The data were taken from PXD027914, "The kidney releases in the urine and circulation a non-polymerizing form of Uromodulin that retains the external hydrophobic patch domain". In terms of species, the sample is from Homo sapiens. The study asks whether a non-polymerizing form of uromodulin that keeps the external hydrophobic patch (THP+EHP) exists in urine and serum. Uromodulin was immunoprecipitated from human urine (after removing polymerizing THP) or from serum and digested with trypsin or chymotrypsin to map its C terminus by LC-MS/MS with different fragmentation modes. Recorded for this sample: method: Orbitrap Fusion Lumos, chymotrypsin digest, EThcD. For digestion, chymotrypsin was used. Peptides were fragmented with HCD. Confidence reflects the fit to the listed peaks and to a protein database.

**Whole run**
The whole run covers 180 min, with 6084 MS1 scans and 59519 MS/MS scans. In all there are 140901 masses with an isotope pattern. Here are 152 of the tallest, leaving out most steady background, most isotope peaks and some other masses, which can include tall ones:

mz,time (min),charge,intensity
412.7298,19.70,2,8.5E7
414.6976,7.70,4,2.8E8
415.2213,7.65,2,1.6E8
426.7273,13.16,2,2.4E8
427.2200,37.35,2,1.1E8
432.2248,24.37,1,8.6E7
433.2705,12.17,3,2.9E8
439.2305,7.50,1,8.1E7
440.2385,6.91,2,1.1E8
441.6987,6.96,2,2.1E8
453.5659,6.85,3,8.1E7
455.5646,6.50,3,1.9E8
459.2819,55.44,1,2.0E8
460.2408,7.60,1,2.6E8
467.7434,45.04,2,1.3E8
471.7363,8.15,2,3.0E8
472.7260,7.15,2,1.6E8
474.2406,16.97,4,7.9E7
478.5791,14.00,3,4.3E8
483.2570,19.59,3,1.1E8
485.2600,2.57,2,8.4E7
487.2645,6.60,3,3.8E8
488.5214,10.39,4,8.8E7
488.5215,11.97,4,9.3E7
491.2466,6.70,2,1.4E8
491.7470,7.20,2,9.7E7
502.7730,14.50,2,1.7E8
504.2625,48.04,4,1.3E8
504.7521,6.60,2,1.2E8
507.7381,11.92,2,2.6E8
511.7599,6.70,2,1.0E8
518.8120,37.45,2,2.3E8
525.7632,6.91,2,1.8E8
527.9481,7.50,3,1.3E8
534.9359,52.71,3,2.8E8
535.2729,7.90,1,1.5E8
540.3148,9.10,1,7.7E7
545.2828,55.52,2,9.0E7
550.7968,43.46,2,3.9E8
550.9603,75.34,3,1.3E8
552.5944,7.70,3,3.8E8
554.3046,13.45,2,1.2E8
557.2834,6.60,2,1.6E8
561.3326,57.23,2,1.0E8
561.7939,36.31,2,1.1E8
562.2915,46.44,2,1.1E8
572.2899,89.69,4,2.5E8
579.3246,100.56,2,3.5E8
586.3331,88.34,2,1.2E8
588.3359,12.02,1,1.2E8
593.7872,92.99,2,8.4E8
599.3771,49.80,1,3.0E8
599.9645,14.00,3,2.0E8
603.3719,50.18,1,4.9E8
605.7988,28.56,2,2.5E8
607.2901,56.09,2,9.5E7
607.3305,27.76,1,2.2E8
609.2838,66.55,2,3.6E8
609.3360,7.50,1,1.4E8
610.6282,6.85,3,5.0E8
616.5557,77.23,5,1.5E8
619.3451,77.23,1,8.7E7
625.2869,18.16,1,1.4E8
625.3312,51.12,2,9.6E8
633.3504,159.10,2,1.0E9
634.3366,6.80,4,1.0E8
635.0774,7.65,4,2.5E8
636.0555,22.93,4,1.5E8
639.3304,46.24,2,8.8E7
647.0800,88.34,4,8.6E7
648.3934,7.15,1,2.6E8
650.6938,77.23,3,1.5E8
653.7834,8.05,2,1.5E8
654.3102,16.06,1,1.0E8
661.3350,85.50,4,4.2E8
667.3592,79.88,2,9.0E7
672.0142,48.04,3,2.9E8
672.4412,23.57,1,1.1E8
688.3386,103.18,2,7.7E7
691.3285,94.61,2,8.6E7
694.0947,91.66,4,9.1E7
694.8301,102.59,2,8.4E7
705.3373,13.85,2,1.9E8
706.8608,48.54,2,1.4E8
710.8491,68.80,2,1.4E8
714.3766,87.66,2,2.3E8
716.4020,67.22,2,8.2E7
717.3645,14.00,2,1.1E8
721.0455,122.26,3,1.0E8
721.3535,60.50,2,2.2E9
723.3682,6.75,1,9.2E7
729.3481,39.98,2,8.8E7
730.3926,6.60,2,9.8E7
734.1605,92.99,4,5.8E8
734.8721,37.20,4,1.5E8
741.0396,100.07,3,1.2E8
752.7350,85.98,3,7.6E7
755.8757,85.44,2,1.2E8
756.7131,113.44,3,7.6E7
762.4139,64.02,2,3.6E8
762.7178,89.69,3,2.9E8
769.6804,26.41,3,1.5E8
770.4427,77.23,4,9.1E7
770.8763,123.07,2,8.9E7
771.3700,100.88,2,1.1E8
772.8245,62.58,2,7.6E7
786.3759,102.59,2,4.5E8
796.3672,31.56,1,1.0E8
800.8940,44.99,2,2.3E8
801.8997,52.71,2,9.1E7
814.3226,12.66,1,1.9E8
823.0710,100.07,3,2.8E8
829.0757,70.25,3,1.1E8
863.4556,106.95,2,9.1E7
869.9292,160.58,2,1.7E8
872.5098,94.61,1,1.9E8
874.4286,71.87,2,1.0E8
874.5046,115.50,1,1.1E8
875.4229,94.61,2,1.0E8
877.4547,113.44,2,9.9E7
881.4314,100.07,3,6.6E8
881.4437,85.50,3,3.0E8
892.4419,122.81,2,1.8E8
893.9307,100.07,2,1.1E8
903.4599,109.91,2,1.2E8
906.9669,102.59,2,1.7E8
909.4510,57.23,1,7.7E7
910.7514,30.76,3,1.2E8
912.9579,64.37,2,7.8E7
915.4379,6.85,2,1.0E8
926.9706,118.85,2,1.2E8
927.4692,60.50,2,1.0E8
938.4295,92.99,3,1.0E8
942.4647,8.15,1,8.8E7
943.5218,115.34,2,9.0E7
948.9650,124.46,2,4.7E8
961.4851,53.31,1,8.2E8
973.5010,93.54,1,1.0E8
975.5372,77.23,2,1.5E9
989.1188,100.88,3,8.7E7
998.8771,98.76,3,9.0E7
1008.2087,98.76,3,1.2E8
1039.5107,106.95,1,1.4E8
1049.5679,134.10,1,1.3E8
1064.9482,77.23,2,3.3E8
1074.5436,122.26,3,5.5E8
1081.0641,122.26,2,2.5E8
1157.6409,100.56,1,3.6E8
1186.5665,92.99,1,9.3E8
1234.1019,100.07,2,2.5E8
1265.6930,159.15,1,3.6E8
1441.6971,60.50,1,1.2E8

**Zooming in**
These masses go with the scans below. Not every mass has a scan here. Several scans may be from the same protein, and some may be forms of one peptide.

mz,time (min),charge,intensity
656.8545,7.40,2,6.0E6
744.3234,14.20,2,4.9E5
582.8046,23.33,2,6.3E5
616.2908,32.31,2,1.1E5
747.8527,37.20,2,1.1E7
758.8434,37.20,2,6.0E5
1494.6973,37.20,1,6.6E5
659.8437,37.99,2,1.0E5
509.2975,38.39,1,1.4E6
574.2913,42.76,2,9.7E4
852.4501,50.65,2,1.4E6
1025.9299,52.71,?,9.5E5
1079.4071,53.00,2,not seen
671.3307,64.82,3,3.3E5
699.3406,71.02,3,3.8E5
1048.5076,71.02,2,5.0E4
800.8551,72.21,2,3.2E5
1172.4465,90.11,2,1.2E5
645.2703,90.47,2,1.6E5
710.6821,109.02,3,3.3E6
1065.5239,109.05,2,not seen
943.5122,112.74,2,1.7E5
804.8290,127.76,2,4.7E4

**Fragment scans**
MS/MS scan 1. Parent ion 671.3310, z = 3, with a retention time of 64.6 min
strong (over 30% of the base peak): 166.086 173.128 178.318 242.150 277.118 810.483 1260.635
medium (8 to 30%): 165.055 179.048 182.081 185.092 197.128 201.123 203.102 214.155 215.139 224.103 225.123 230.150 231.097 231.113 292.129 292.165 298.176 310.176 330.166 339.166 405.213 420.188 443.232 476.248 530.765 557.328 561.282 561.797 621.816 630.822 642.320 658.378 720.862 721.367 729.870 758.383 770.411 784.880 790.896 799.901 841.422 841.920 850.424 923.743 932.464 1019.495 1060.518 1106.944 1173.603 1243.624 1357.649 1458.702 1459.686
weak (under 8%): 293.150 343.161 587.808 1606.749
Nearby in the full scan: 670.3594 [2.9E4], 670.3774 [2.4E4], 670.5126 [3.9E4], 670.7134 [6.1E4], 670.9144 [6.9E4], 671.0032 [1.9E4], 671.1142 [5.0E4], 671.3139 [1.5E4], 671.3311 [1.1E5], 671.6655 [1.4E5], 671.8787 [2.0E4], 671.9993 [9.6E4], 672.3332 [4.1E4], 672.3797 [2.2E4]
Fragment annotation:
- 166.086: y1
- 242.150: b2
- 277.118: y2-H2O
- 1260.635: b11
- 173.128: int(LS-CO)
- 201.123: int(LS)
- 799.901: b15-H2O++
- 1173.603: b10
- 630.822: b11++
- 850.424: b16-H2O++
- 231.097: int(TE)
- 758.383: b14++
- 185.092: int(SP)
- 405.213: b3
- 729.870: b13++
- 203.102: int(TT)
- 1060.518: b9
- 292.129: int(QY)
- 292.165: int(YK)
- 298.176: int(LSP)
- 721.367: b13-H2O++ 13C
- 720.862: b13-H2O++
- 621.816: b11-H2O++
- 225.123: b2-NH3
- 530.765: b9++
- 214.155: a2
- 343.161: int(SPTG)
Rank 1: IQYKEGFGHLSPTGTTEF (fairly confident, 90%)
From: Fibrinogen gamma chain (FGG, P02679)

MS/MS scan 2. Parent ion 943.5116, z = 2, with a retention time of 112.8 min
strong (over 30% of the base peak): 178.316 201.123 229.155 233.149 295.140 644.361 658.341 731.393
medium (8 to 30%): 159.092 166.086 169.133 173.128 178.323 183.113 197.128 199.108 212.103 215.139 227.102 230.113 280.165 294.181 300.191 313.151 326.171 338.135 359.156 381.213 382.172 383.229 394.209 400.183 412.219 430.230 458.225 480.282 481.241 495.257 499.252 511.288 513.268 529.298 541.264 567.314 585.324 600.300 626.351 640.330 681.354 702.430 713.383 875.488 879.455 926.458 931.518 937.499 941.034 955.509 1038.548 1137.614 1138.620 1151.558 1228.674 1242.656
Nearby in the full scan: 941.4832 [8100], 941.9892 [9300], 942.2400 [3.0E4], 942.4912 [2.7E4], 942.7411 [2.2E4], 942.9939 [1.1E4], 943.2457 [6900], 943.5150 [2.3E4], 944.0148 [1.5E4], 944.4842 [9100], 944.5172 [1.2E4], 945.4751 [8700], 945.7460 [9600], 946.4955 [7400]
Fragment annotation:
- 644.361: y7
- 201.123: b2
- 731.393: y8
- 658.341: b6
- 233.149: y2
- 640.330: b6-H2O
- 173.128: a2
- 412.219: int(PGGTV)
- 626.351: y7-H2O
- 212.103: int(PGG)
- 359.156: int(TQE)
- 230.113: int(TQ)
- 227.102: int(EP)
- 313.151: int(PGGT)
- 713.383: y8-H2O
- 937.499: b9-H2O
- 585.324: int(PSLTVS)
- 1242.656: b12
- 458.225: int(VTQE)
- 955.509: b9
- 513.268: int(PGGTVT)
- 511.288: b5-H2O
- 300.191: b3
- 383.229: b4-H2O
- 1228.674: y13
- 199.108: int(EP-CO)
- 1138.620: b11-H2O 13C
- 529.298: b5
- 931.518: y10
- 1137.614: b11-H2O
- 183.113: b2-H2O
- 215.139: y2-H2O
- 1038.548: b10-H2O
Rank 1: TVVTQEPSLTVSPGGTVTL (fairly confident, 90%)
From: Immunoglobulin lambda variable 7-43 (IGLV7-43, P04211)

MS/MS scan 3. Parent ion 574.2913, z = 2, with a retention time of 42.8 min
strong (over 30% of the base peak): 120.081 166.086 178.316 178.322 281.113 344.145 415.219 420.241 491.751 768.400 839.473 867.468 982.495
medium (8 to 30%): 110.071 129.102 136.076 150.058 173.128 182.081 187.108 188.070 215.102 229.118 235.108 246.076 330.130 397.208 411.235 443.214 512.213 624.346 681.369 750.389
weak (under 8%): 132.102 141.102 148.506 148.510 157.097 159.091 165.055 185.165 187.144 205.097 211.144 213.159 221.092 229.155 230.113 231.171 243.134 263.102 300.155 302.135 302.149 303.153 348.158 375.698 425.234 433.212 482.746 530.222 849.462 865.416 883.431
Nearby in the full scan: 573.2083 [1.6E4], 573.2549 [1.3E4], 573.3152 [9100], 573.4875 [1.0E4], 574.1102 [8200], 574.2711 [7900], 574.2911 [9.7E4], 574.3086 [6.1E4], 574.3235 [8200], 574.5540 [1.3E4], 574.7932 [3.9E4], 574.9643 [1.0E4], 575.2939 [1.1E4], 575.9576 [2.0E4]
Fragment annotation:
- 166.086: y1
- 867.468: b8
- 839.473: a8
- 982.495: b9
- 281.113: y2
- 491.751: b9++
- 120.081: immonium F
- 768.400: b7
- 750.389: b7-H2O
- 624.346: b5
- 681.369: b6
- 425.234: b8-H2O++
- 263.102: y2-H2O
- 302.135: int(SVD)
- 482.746: b9-H2O++
- 375.698: b7-H2O++
- 849.462: b8-H2O
Rank 1: (pyro)-QKRLDGSVDF (confident, 99%)
From: Fibrinogen gamma chain (FGG, P02679)

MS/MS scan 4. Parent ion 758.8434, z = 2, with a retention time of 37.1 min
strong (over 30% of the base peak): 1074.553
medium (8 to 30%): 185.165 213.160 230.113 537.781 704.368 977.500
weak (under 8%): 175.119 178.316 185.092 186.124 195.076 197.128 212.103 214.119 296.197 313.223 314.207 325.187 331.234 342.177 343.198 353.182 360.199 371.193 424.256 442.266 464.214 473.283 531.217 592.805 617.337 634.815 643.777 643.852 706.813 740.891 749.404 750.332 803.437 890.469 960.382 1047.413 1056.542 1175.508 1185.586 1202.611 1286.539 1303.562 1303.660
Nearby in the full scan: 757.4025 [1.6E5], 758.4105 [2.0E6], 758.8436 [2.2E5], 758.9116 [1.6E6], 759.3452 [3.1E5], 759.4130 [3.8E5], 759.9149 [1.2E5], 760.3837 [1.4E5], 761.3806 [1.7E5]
Fragment annotation:
- 1047.413: y9
- 186.124: a2
- 1175.508: y10
- 1303.562: y11
- 750.332: precursor-NH3++
- 214.119: b2
- 643.777: y11-NH3++
- 1286.539: y11-NH3
- 342.177: b3
- 960.382: y8
Rank 1: NVQKSNWEAGNTF + a sodium ion in place of a proton (+21.982 Da) (site open) (tentative, 40%)

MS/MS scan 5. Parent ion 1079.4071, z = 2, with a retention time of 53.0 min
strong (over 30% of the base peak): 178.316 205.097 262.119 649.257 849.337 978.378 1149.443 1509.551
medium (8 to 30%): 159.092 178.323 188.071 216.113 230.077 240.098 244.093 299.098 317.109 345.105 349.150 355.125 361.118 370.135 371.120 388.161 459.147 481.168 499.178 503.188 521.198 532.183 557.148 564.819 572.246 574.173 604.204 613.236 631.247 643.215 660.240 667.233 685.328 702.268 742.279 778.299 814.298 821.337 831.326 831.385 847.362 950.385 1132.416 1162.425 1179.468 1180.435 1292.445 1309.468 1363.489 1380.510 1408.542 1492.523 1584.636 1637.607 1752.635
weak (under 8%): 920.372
Fragment annotation:
- 978.378: b8
- 262.119: y2
- 849.337: b7
- 649.257: y6
- 205.097: y1
- 1149.443: b10
- 1509.551: b13
- 631.247: y6-H2O
- 1637.607: b14
- 388.161: y4-H2O
- 831.326: b7-H2O
- 1309.468: b11
- 1380.510: b12
- 159.092: immonium W
- 503.188: y5-H2O
- 521.198: y5
- 574.173: b5
- 345.105: b3
- 557.148: b5-NH3
- 1752.635: b15
- 1492.523: b13-NH3
- 349.150: y3
- 950.385: a8
- 1363.489: b12-NH3
- 244.093: int(QD)
- 702.268: b6
- 1180.435: y11
- 778.299: y7
- 361.118: int(C(cam)AE)
- 230.077: b2
- 1162.425: y11-H2O
- 459.147: b4
- 1132.416: b10-NH3
- 821.337: a7
- 317.109: a3
- 1292.445: b11-NH3
- 1584.636: y14
Rank 1: DNDNDKFEGNC(cam)AEQDGSGW (confident, 99%)
From: Fibrinogen gamma chain (FGG, P02679)

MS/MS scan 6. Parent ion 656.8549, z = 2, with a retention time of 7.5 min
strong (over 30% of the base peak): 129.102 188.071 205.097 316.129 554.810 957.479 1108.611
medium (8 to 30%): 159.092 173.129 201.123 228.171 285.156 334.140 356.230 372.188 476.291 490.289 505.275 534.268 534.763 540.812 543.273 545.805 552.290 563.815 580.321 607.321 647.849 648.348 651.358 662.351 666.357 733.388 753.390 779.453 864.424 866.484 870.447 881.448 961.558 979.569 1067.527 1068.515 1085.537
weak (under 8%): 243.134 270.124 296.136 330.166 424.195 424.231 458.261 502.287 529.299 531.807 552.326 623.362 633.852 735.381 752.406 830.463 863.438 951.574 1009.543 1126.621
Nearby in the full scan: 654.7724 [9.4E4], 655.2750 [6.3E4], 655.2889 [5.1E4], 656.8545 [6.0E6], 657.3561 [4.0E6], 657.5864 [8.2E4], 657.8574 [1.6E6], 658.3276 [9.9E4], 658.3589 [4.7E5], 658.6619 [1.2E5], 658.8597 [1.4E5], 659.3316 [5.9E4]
Fragment annotation:
- 316.129: y2-H2O
- 554.810: b10++
- 205.097: y1
- 957.479: y8
- 1108.611: b10
- 607.321: y10++
- 979.569: b9
- 228.171: b2
- 651.358: b6
- 1085.537: y9
- 1068.515: y9-NH3
- 356.230: b3
- 733.388: y6
- 870.447: y7
- 662.351: y5
- 580.321: b5
- 779.453: b7
- 159.092: immonium W
- 648.348: precursor-H2O++ 13C
- 534.763: y9-NH3++
- 534.268: y9-H2O++
- 490.289: b9++
- 647.849: precursor-H2O++
- 545.805: b10-H2O++
- 1067.527: y9-H2O
- 961.558: b9-H2O
- 201.123: int(SL)
- 334.140: y2
- 173.129: int(SL-CO)
- 866.484: b8
- 543.273: y9++
- 330.166: int(SLE)
- 424.195: int(QSHA)
- 552.326: a5
- 458.261: int(KSLE)
- 243.134: int(LE)
- 951.574: a9
- 296.136: int(SHA)
- 424.231: int(SHAK)
- 623.362: a6
Rank 1: VKQSHAKSLEW (confident, 99%)

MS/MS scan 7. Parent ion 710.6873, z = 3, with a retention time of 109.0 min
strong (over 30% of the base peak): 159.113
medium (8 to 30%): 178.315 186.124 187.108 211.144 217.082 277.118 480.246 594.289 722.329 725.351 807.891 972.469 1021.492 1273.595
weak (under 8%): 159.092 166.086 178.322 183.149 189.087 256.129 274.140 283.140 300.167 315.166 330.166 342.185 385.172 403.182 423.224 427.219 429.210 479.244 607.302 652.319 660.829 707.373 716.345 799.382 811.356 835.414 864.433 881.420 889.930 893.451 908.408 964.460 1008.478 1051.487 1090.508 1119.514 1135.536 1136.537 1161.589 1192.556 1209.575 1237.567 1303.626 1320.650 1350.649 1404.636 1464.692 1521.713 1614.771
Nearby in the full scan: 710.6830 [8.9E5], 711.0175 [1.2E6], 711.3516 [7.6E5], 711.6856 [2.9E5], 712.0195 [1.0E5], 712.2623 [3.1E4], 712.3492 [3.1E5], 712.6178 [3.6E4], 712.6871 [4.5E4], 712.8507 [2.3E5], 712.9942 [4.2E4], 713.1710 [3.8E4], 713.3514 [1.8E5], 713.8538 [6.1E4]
Fragment annotation:
- 159.113: a2
- 187.108: b2
- 217.082: int(SE)
- 807.891: y13++
- 480.246: y4
- 972.469: y16++
- 1273.595: y10
- 186.124: int(GK)
- 594.289: y5
- 211.144: int(LP)
- 277.118: y2-H2O
- 722.329: int(PIMHQD)
- 385.172: b4-H2O
- 183.149: int(LP-CO)
- 1136.537: y9
- 330.166: int(SEL)
- 1614.771: y13
- 1404.636: y11
- 893.451: y7
- 189.087: int(SE-CO)
- 864.433: y14++
- 274.140: b3
- 423.224: y3
- 429.210: int(NGKE)
- 300.167: int(NGK)
- 799.382: y13-NH3++
- 256.129: b3-H2O
- 403.182: b4
- 707.373: y6
- 427.219: int(SELP)
- 607.302: int(PIMHQ)
- 479.244: int(PIMH)
- 1008.478: y8
- 1119.514: y9-NH3
- 342.185: int(PIM)
- 166.086: y1
- 315.166: int(GKE)
- 159.092: immonium W
Rank 1: SVSELPIMHQDWLNGKEF (fairly confident, 90%)

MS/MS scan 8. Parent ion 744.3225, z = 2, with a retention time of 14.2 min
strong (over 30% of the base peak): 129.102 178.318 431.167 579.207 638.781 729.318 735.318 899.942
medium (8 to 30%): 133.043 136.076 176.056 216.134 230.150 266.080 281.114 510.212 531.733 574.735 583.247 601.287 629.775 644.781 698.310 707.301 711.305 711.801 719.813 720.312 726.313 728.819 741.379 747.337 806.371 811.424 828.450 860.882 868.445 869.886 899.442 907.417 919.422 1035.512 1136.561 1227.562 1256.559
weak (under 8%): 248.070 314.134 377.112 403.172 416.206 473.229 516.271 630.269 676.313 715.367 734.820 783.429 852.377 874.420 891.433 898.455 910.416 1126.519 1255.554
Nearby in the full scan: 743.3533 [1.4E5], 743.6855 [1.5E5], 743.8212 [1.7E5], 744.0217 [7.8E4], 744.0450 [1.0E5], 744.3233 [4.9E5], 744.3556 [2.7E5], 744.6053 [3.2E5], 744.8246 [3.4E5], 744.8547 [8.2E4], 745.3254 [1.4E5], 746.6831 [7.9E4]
Fragment annotation: no assignments
Rank 1: unidentified

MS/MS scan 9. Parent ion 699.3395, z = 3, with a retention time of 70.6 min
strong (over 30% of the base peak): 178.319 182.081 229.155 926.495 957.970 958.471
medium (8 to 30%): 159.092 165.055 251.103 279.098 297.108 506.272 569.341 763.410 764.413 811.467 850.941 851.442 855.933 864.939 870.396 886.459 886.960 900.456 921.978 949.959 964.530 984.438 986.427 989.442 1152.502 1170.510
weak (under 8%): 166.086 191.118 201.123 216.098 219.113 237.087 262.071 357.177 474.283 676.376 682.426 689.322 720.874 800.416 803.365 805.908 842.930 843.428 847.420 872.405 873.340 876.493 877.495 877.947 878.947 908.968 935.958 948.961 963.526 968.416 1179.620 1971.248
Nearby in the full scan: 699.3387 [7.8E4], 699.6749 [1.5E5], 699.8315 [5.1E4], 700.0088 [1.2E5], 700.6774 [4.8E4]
Fragment annotation:
- 958.471: b17++ 13C
- 957.970: b17++
- 926.495: b8
- 182.081: y1
- 297.108: y2
- 900.456: b16++
- 159.092: immonium W
- 864.939: b15++
- 1170.510: y10
- 569.341: b5
- 1152.502: y10-H2O
- 811.467: b7
- 984.438: y9
- 870.396: y8
- 855.933: b15-H2O++
- 279.098: y2-H2O
- 948.961: b17-H2O++
- 682.426: b6
- 805.908: b14-NH3++
Rank 1: ALRVELEDWNGRTSTADY (confident, 99%)
From: Fibrinogen gamma chain (FGG, P02679)

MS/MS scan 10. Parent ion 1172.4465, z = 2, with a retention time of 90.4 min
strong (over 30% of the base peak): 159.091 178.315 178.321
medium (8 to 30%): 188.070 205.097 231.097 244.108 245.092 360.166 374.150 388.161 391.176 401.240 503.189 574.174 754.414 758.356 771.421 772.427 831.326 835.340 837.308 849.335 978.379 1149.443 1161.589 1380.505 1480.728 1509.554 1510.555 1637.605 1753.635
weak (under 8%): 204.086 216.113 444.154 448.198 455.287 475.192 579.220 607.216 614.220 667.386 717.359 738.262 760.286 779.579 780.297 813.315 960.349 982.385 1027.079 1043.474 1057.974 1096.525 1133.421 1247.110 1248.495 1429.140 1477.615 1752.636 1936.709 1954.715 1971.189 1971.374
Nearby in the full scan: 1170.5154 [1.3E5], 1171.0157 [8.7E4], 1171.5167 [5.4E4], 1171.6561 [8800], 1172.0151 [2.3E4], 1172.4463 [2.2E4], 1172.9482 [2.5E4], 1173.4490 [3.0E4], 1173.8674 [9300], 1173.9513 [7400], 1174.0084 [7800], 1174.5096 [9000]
Compared with scan 5, this peptide measures about 186.08 Da heavier. Shared peaks include scan 5's b7, b8, b10, b12, b13, b14, b15 and y1. Moved by the same mass: scan 5's y2 to 448.198 (y3 here), y6 to 835.340 (y7 here).
Fragment annotation:
- 159.091: immonium W
- 978.379: b8
- 391.176: y2
- 849.335: b7
- 1149.443: b10
- 1637.605: b14
- 1380.505: b12
- 388.161: int(GSGW)
- 205.097: y1
- 574.174: b5
- 1753.635: b15 13C
- 1510.555: b13 13C
- 831.326: b7-H2O
- 1509.554: b13
- 835.340: y7
- 1752.636: b15
- 448.198: y3
Rank 1: DNDNDKFEGNC(cam)AEQDGSGWW (confident, 99%)
From: Fibrinogen gamma chain (FGG, P02679)

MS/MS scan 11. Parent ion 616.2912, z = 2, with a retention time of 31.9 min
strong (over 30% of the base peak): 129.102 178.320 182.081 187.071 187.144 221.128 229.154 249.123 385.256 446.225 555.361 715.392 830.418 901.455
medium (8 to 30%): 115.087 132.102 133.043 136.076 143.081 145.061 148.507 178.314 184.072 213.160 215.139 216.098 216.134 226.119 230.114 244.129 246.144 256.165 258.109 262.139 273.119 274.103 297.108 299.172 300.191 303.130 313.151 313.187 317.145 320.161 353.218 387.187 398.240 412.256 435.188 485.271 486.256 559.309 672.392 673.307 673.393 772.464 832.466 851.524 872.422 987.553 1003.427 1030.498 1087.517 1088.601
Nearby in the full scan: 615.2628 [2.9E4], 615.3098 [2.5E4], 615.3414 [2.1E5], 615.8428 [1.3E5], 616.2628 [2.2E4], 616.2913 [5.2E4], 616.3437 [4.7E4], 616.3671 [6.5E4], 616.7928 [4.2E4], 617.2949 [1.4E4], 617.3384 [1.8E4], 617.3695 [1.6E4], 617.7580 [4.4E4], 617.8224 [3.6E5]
Fragment annotation:
- 901.455: y8
- 830.418: y7
- 715.392: y6
- 555.361: y5
- 229.154: y2
- 385.256: y3
- 1003.427: b10
- 184.072: b3-H2O
- 1030.498: y9
- 274.103: int(SGE)
- 258.109: int(GEA)
- 145.061: b2
- 132.102: y1
- 133.043: immonium C(cam)
- 1087.517: y10
Rank 1: GSGEADC(cam)GLRPL (confident, 99%)
From: Prothrombin (F2, P00734)

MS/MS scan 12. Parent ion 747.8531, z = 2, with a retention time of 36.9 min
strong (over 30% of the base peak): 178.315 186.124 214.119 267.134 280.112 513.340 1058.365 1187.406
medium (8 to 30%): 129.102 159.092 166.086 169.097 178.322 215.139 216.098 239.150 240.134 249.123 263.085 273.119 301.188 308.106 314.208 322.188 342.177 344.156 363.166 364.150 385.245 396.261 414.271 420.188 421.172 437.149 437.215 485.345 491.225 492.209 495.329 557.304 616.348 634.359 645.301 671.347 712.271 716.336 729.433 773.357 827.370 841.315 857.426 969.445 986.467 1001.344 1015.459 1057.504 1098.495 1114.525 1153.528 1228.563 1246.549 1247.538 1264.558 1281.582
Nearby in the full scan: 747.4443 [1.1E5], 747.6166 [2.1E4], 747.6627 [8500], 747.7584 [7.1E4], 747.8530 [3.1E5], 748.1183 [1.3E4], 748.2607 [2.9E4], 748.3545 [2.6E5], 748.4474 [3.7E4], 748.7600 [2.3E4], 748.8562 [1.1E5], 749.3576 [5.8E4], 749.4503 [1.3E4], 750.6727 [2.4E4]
Fragment annotation:
- 186.124: a2
- 267.134: y2
- 214.119: b2
- 249.123: y2-H2O
- 420.188: y4-H2O
- 216.098: int(NT)
- 342.177: b3
- 166.086: y1
- 273.119: int(GNT)
- 986.467: b8
- 364.150: y3-NH3
- 344.156: int(AGNT)
- 363.166: y3-H2O
- 1057.504: b9
- 1264.558: y11-NH3
- 492.209: y5-NH3
- 857.426: b7
- 491.225: y5-H2O
- 1228.563: b11
- 159.092: immonium W
- 969.445: b8-NH3
- 671.347: b6
- 1281.582: y11
- 557.304: b5
- 1153.528: y10
- 1114.525: b10
- 421.172: y4-NH3
Rank 1: NVQKSNWEAGNTF (confident, 99%)

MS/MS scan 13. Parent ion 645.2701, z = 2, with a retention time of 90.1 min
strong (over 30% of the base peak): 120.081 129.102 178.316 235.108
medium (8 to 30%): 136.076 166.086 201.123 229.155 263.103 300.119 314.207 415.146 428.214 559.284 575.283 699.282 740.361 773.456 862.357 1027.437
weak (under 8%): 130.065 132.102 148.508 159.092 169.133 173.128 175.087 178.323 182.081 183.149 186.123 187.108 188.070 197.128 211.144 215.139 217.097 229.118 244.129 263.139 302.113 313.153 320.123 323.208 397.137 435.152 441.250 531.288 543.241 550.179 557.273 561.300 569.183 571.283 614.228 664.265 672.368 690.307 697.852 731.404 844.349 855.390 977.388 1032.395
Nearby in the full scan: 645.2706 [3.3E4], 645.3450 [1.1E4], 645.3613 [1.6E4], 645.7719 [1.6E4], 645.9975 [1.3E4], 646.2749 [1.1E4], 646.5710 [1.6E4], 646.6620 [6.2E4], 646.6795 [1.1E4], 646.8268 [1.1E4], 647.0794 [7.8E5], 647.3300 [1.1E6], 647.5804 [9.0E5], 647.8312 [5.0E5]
Fragment annotation:
- 235.108: a2
- 120.081: immonium F
- 740.361: y6
- 263.103: b2
- 166.086: y1
- 428.214: int(PSDK)
- 1027.437: y9
- 575.283: int(PSDKF)
- 300.119: int(DPS)
- 415.146: int(DDPS)
- 441.250: y3
- 855.390: y7
- 313.153: y2
- 435.152: b4
- 320.123: b3
- 550.179: b5
- 244.129: int(DK)
- 302.113: b3-H2O
- 977.388: b9
Rank 1: DFGDDPSDKFF (confident, 99%)
From: Fibrinogen gamma chain (FGG, P02679)

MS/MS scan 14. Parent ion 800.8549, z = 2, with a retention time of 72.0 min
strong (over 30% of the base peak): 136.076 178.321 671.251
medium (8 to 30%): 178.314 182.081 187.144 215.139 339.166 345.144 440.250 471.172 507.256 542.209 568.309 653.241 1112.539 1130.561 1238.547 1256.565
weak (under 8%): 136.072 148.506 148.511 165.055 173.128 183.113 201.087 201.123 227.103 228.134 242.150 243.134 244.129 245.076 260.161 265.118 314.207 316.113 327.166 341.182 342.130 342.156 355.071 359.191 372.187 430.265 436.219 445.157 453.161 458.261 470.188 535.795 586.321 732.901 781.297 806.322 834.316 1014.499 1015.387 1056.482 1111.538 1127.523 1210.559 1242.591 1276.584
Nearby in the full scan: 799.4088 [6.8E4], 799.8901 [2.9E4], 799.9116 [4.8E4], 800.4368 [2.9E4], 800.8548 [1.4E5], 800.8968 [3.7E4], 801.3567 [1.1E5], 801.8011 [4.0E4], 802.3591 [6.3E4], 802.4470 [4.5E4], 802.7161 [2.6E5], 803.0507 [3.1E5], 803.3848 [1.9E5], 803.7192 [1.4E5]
Fragment annotation:
- 136.076: immonium Y
- 671.251: int(PEDEAE)
- 345.144: y2
- 182.081: y1
- 471.172: int(PEDE)
- 1256.565: b12
- 187.144: a2
- 542.209: int(PEDEA)
- 568.309: b6-H2O
- 440.250: b5-H2O
- 215.139: b2
- 1238.547: b12-H2O
- 586.321: b6
- 342.130: int(PED)
- 1127.523: b11
- 1056.482: b10
- 1015.387: y8
- 372.187: int(SGVQ)
- 458.261: b5
- 244.129: int(SGV)
- 359.191: b4
- 445.157: int(EDEA)
- 430.265: a5
- 341.182: b4-H2O
- 316.113: int(DEA)
- 470.188: int(QPED)
Rank 1: TLSGVQPEDEAEYY (confident, 99%)
From: Immunoglobulin lambda variable 7-43 (IGLV7-43, P04211)

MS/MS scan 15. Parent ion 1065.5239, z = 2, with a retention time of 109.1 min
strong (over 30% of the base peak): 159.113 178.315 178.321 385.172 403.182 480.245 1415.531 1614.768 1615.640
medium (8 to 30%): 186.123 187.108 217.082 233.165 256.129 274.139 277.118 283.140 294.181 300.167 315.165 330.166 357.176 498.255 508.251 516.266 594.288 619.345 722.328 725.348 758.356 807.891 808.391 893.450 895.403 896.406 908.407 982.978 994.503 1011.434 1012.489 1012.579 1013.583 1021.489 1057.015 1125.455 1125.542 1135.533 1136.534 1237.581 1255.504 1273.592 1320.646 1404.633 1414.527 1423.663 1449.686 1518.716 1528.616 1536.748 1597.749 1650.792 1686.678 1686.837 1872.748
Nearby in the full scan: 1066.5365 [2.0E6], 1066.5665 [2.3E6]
Same neutral mass as scan 7, in a different charge state and at about the same time. The peaks in common include that scan's y4, y5, y7, y9, y10, y11, y13 and y13++.
Fragment annotation:
- 1614.768: y13
- 385.172: b4-H2O
- 403.182: b4
- 480.245: y4
- 159.113: a2
- 1237.581: b11
- 808.391: y13++ 13C
- 594.288: y5
- 187.108: b2
- 1273.592: y10
- 217.082: int(SE)
- 1404.633: y11
- 1423.663: b12
- 1597.749: y13-NH3
- 722.328: int(PIMHQD)
- 330.166: int(SEL)
- 186.123: int(GK)
- 1536.748: b13
- 982.978: b17++
- 1650.792: b14
- 807.891: y13++
- 1136.534: y9
- 498.255: b5-H2O
- 274.139: b3
- 893.450: y7
- 994.503: b9
- 516.266: b5
- 277.118: y2-H2O
- 256.129: b3-H2O
- 300.167: int(NGK)
- 315.165: int(GKE)
Rank 1: SVSELPIMHQDWLNGKEF (confident, 99%)

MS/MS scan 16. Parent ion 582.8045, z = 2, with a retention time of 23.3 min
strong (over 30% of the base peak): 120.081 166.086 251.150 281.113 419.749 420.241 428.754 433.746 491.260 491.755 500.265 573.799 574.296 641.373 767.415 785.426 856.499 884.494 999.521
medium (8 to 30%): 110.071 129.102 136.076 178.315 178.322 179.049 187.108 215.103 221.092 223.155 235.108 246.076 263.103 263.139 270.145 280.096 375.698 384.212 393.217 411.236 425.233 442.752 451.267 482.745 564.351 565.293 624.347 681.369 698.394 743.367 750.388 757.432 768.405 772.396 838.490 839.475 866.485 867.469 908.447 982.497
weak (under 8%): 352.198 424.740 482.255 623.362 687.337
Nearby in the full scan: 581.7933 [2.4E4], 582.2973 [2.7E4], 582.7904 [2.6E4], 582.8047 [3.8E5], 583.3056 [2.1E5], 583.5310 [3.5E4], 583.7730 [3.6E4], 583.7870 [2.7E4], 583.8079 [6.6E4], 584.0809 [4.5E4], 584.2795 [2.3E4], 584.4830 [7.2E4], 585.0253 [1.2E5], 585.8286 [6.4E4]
Against scan 3, the neutral mass is about 17.03 Da heavier. Shared peaks include scan 3's y1 and y2. Shifted by that mass: that scan's b5 to 641.373, b6 to 698.394, b7 to 785.426, b8 to 884.494, b9 to 999.521.
Fragment annotation:
- 281.113: y2
- 491.260: b9-H2O++
- 166.086: y1
- 884.494: b8
- 999.521: b9
- 856.499: a8
- 500.265: b9++
- 491.755: b9-NH3++
- 120.081: immonium F
- 433.746: b8-H2O++
- 574.296: precursor-NH3++
- 573.799: precursor-H2O++
- 785.426: b7
- 641.373: b5
- 767.415: b7-H2O
- 867.469: b8-NH3
- 384.212: b7-H2O++
- 982.497: b9-NH3
- 768.405: b7-NH3
- 263.103: y2-H2O
- 442.752: b8++
- 215.103: int(VD)
- 624.347: b5-NH3
- 187.108: int(SV)
- 698.394: b6
- 866.485: b8-H2O
- 393.217: b7++
- 757.432: a7
- 908.447: y8
- 681.369: b6-NH3
- 623.362: b5-H2O
Rank 1: QKRLDGSVDF (confident, 99%)
From: Fibrinogen gamma chain (FGG, P02679)

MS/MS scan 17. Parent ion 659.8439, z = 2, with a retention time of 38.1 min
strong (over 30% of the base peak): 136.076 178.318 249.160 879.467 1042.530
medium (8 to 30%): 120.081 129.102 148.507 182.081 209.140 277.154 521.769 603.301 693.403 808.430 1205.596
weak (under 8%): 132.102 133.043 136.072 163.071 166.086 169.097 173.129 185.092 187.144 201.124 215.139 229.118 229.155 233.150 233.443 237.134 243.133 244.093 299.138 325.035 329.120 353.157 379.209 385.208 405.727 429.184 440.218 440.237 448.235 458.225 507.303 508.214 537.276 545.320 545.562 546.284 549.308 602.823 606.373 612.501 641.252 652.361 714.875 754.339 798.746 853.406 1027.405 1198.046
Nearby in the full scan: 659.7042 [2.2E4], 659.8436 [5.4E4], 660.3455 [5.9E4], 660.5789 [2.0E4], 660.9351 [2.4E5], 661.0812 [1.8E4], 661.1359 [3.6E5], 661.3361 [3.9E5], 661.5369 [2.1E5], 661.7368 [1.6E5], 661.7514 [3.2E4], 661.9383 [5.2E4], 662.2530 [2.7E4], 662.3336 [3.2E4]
Fragment annotation:
- 1042.530: y9
- 136.076: immonium Y
- 249.160: a2
- 879.467: y8
- 277.154: b2
- 521.769: y9++
- 808.430: y7
- 693.403: y6
- 603.301: y10++
- 1205.596: y10
- 120.081: immonium F
- 440.218: b3
- 379.209: y3
- 507.303: y4
- 606.373: y5
- 166.086: y1
- 440.237: y8++
Rank 1: IYYADSVKGRF (confident, 99%)
From: Immunoglobulin heavy variable 3-48 (IGHV3-48, P01763) (or a close relative)

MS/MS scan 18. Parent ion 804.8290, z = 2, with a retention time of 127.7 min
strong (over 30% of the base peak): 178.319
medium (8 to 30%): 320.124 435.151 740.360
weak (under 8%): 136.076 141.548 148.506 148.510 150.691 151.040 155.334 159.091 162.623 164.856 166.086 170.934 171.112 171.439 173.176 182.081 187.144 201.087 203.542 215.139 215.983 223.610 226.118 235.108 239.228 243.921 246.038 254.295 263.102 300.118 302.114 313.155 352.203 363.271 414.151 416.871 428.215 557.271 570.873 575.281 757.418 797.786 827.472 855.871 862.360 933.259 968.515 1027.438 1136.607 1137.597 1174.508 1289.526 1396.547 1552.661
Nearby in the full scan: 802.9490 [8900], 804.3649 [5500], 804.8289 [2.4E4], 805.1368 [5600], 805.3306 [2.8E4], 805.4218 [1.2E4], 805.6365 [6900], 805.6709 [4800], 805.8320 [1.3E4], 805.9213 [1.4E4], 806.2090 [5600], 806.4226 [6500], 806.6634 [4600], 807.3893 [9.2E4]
Relative to scan 13, the neutral mass is about 319.12 Da heavier. Shared peaks include scan 13's y1, y2, y6 and y9. Moved by the same mass: that scan's y7 to 1174.508 (y10 here).
Fragment annotation:
- 740.360: y6
- 435.151: b4
- 320.124: b3
- 1027.438: y9
- 166.086: y1
- 1174.508: y10
- 1289.526: y11
- 302.114: b3-H2O
- 313.155: y2
Rank 1: DGFDFGDDPSDKFF (fairly confident, 90%)
From: Fibrinogen gamma chain (FGG, P02679)

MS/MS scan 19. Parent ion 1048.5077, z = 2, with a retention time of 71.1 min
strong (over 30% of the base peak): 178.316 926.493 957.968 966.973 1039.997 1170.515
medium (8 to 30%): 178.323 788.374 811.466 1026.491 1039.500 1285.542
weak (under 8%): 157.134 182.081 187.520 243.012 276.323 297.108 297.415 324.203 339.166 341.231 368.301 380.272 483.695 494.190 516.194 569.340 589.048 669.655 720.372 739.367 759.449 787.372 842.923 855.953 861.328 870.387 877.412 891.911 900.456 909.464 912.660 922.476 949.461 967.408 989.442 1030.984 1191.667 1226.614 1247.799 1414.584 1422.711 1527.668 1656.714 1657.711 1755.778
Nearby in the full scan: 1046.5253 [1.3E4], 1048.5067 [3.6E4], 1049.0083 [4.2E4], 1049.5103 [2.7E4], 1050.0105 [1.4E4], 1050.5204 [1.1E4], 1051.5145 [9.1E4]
Same neutral mass as scan 9, at another charge and at about the same time. Shared peaks include scan 9's b7, b8, b16++, b17++, y1, y2, y8 and y10.
Fragment annotation:
- 957.968: b17++
- 926.493: b8
- 1170.515: y10
- 1039.997: precursor-NH3++
- 1039.500: precursor-H2O++
- 1285.542: y11
- 811.466: b7
- 569.340: b5
- 909.464: b8-NH3
- 1527.668: y13
- 324.203: b3-NH3
- 720.372: b12++
- 949.461: b17-NH3++
- 1226.614: b10
- 967.408: y9-NH3
- 1657.711: y14 13C
- 1414.584: y12
- 341.231: b3
- 1755.778: y15
- 1422.711: b12-NH3
- 870.387: y8
- 297.108: y2
- 1656.714: y14
- 900.456: b16++
- 182.081: y1
- 157.134: a2
Rank 1: ALRVELEDWNGRTSTADY (confident, 99%)
From: Fibrinogen gamma chain (FGG, P02679)

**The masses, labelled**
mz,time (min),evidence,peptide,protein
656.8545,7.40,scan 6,VKQSHAKSLEW,-
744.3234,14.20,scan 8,unassigned,-
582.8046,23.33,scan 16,QKRLDGSVDF,FGG
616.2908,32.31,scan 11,GSGEADC(cam)GLRPL,F2
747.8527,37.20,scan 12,NVQKSNWEAGNTF,-
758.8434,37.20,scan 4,NVQKSNWEAGNTF + a sodium ion in place of a proton (+21.982 Da) (site open) (only a guess),-
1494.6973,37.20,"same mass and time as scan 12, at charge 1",NVQKSNWEAGNTF,-
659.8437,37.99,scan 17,IYYADSVKGRF,IGHV3-48 (or a close relative)
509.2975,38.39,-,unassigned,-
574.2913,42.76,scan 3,(pyro)-QKRLDGSVDF,FGG
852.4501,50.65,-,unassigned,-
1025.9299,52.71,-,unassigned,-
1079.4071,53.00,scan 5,DNDNDKFEGNC(cam)AEQDGSGW,FGG
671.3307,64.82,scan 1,IQYKEGFGHLSPTGTTEF,FGG
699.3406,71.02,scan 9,ALRVELEDWNGRTSTADY,FGG
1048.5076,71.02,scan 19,ALRVELEDWNGRTSTADY,FGG
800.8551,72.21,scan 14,TLSGVQPEDEAEYY,IGLV7-43
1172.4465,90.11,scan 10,DNDNDKFEGNC(cam)AEQDGSGWW,FGG
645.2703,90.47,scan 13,DFGDDPSDKFF,FGG
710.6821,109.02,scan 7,SVSELPIMHQDWLNGKEF,-
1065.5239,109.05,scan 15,SVSELPIMHQDWLNGKEF,-
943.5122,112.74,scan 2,TVVTQEPSLTVSPGGTVTL,IGLV7-43
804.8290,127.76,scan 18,DGFDFGDDPSDKFF,FGG

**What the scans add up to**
- Scans 1, 3, 5, 9, 10, 13, 16, 18 and 19: 7 peptides of Fibrinogen gamma chain (FGG, P02679). These scans cover residues 221-230, 235-252, 271-288, 317-330 and 342-361 of its 453 residues.
- Scans 2 and 14: 2 peptides of Immunoglobulin lambda variable 7-43 (IGLV7-43, P04211). These scans cover residues 21-39 and 95-108 of its 117 residues.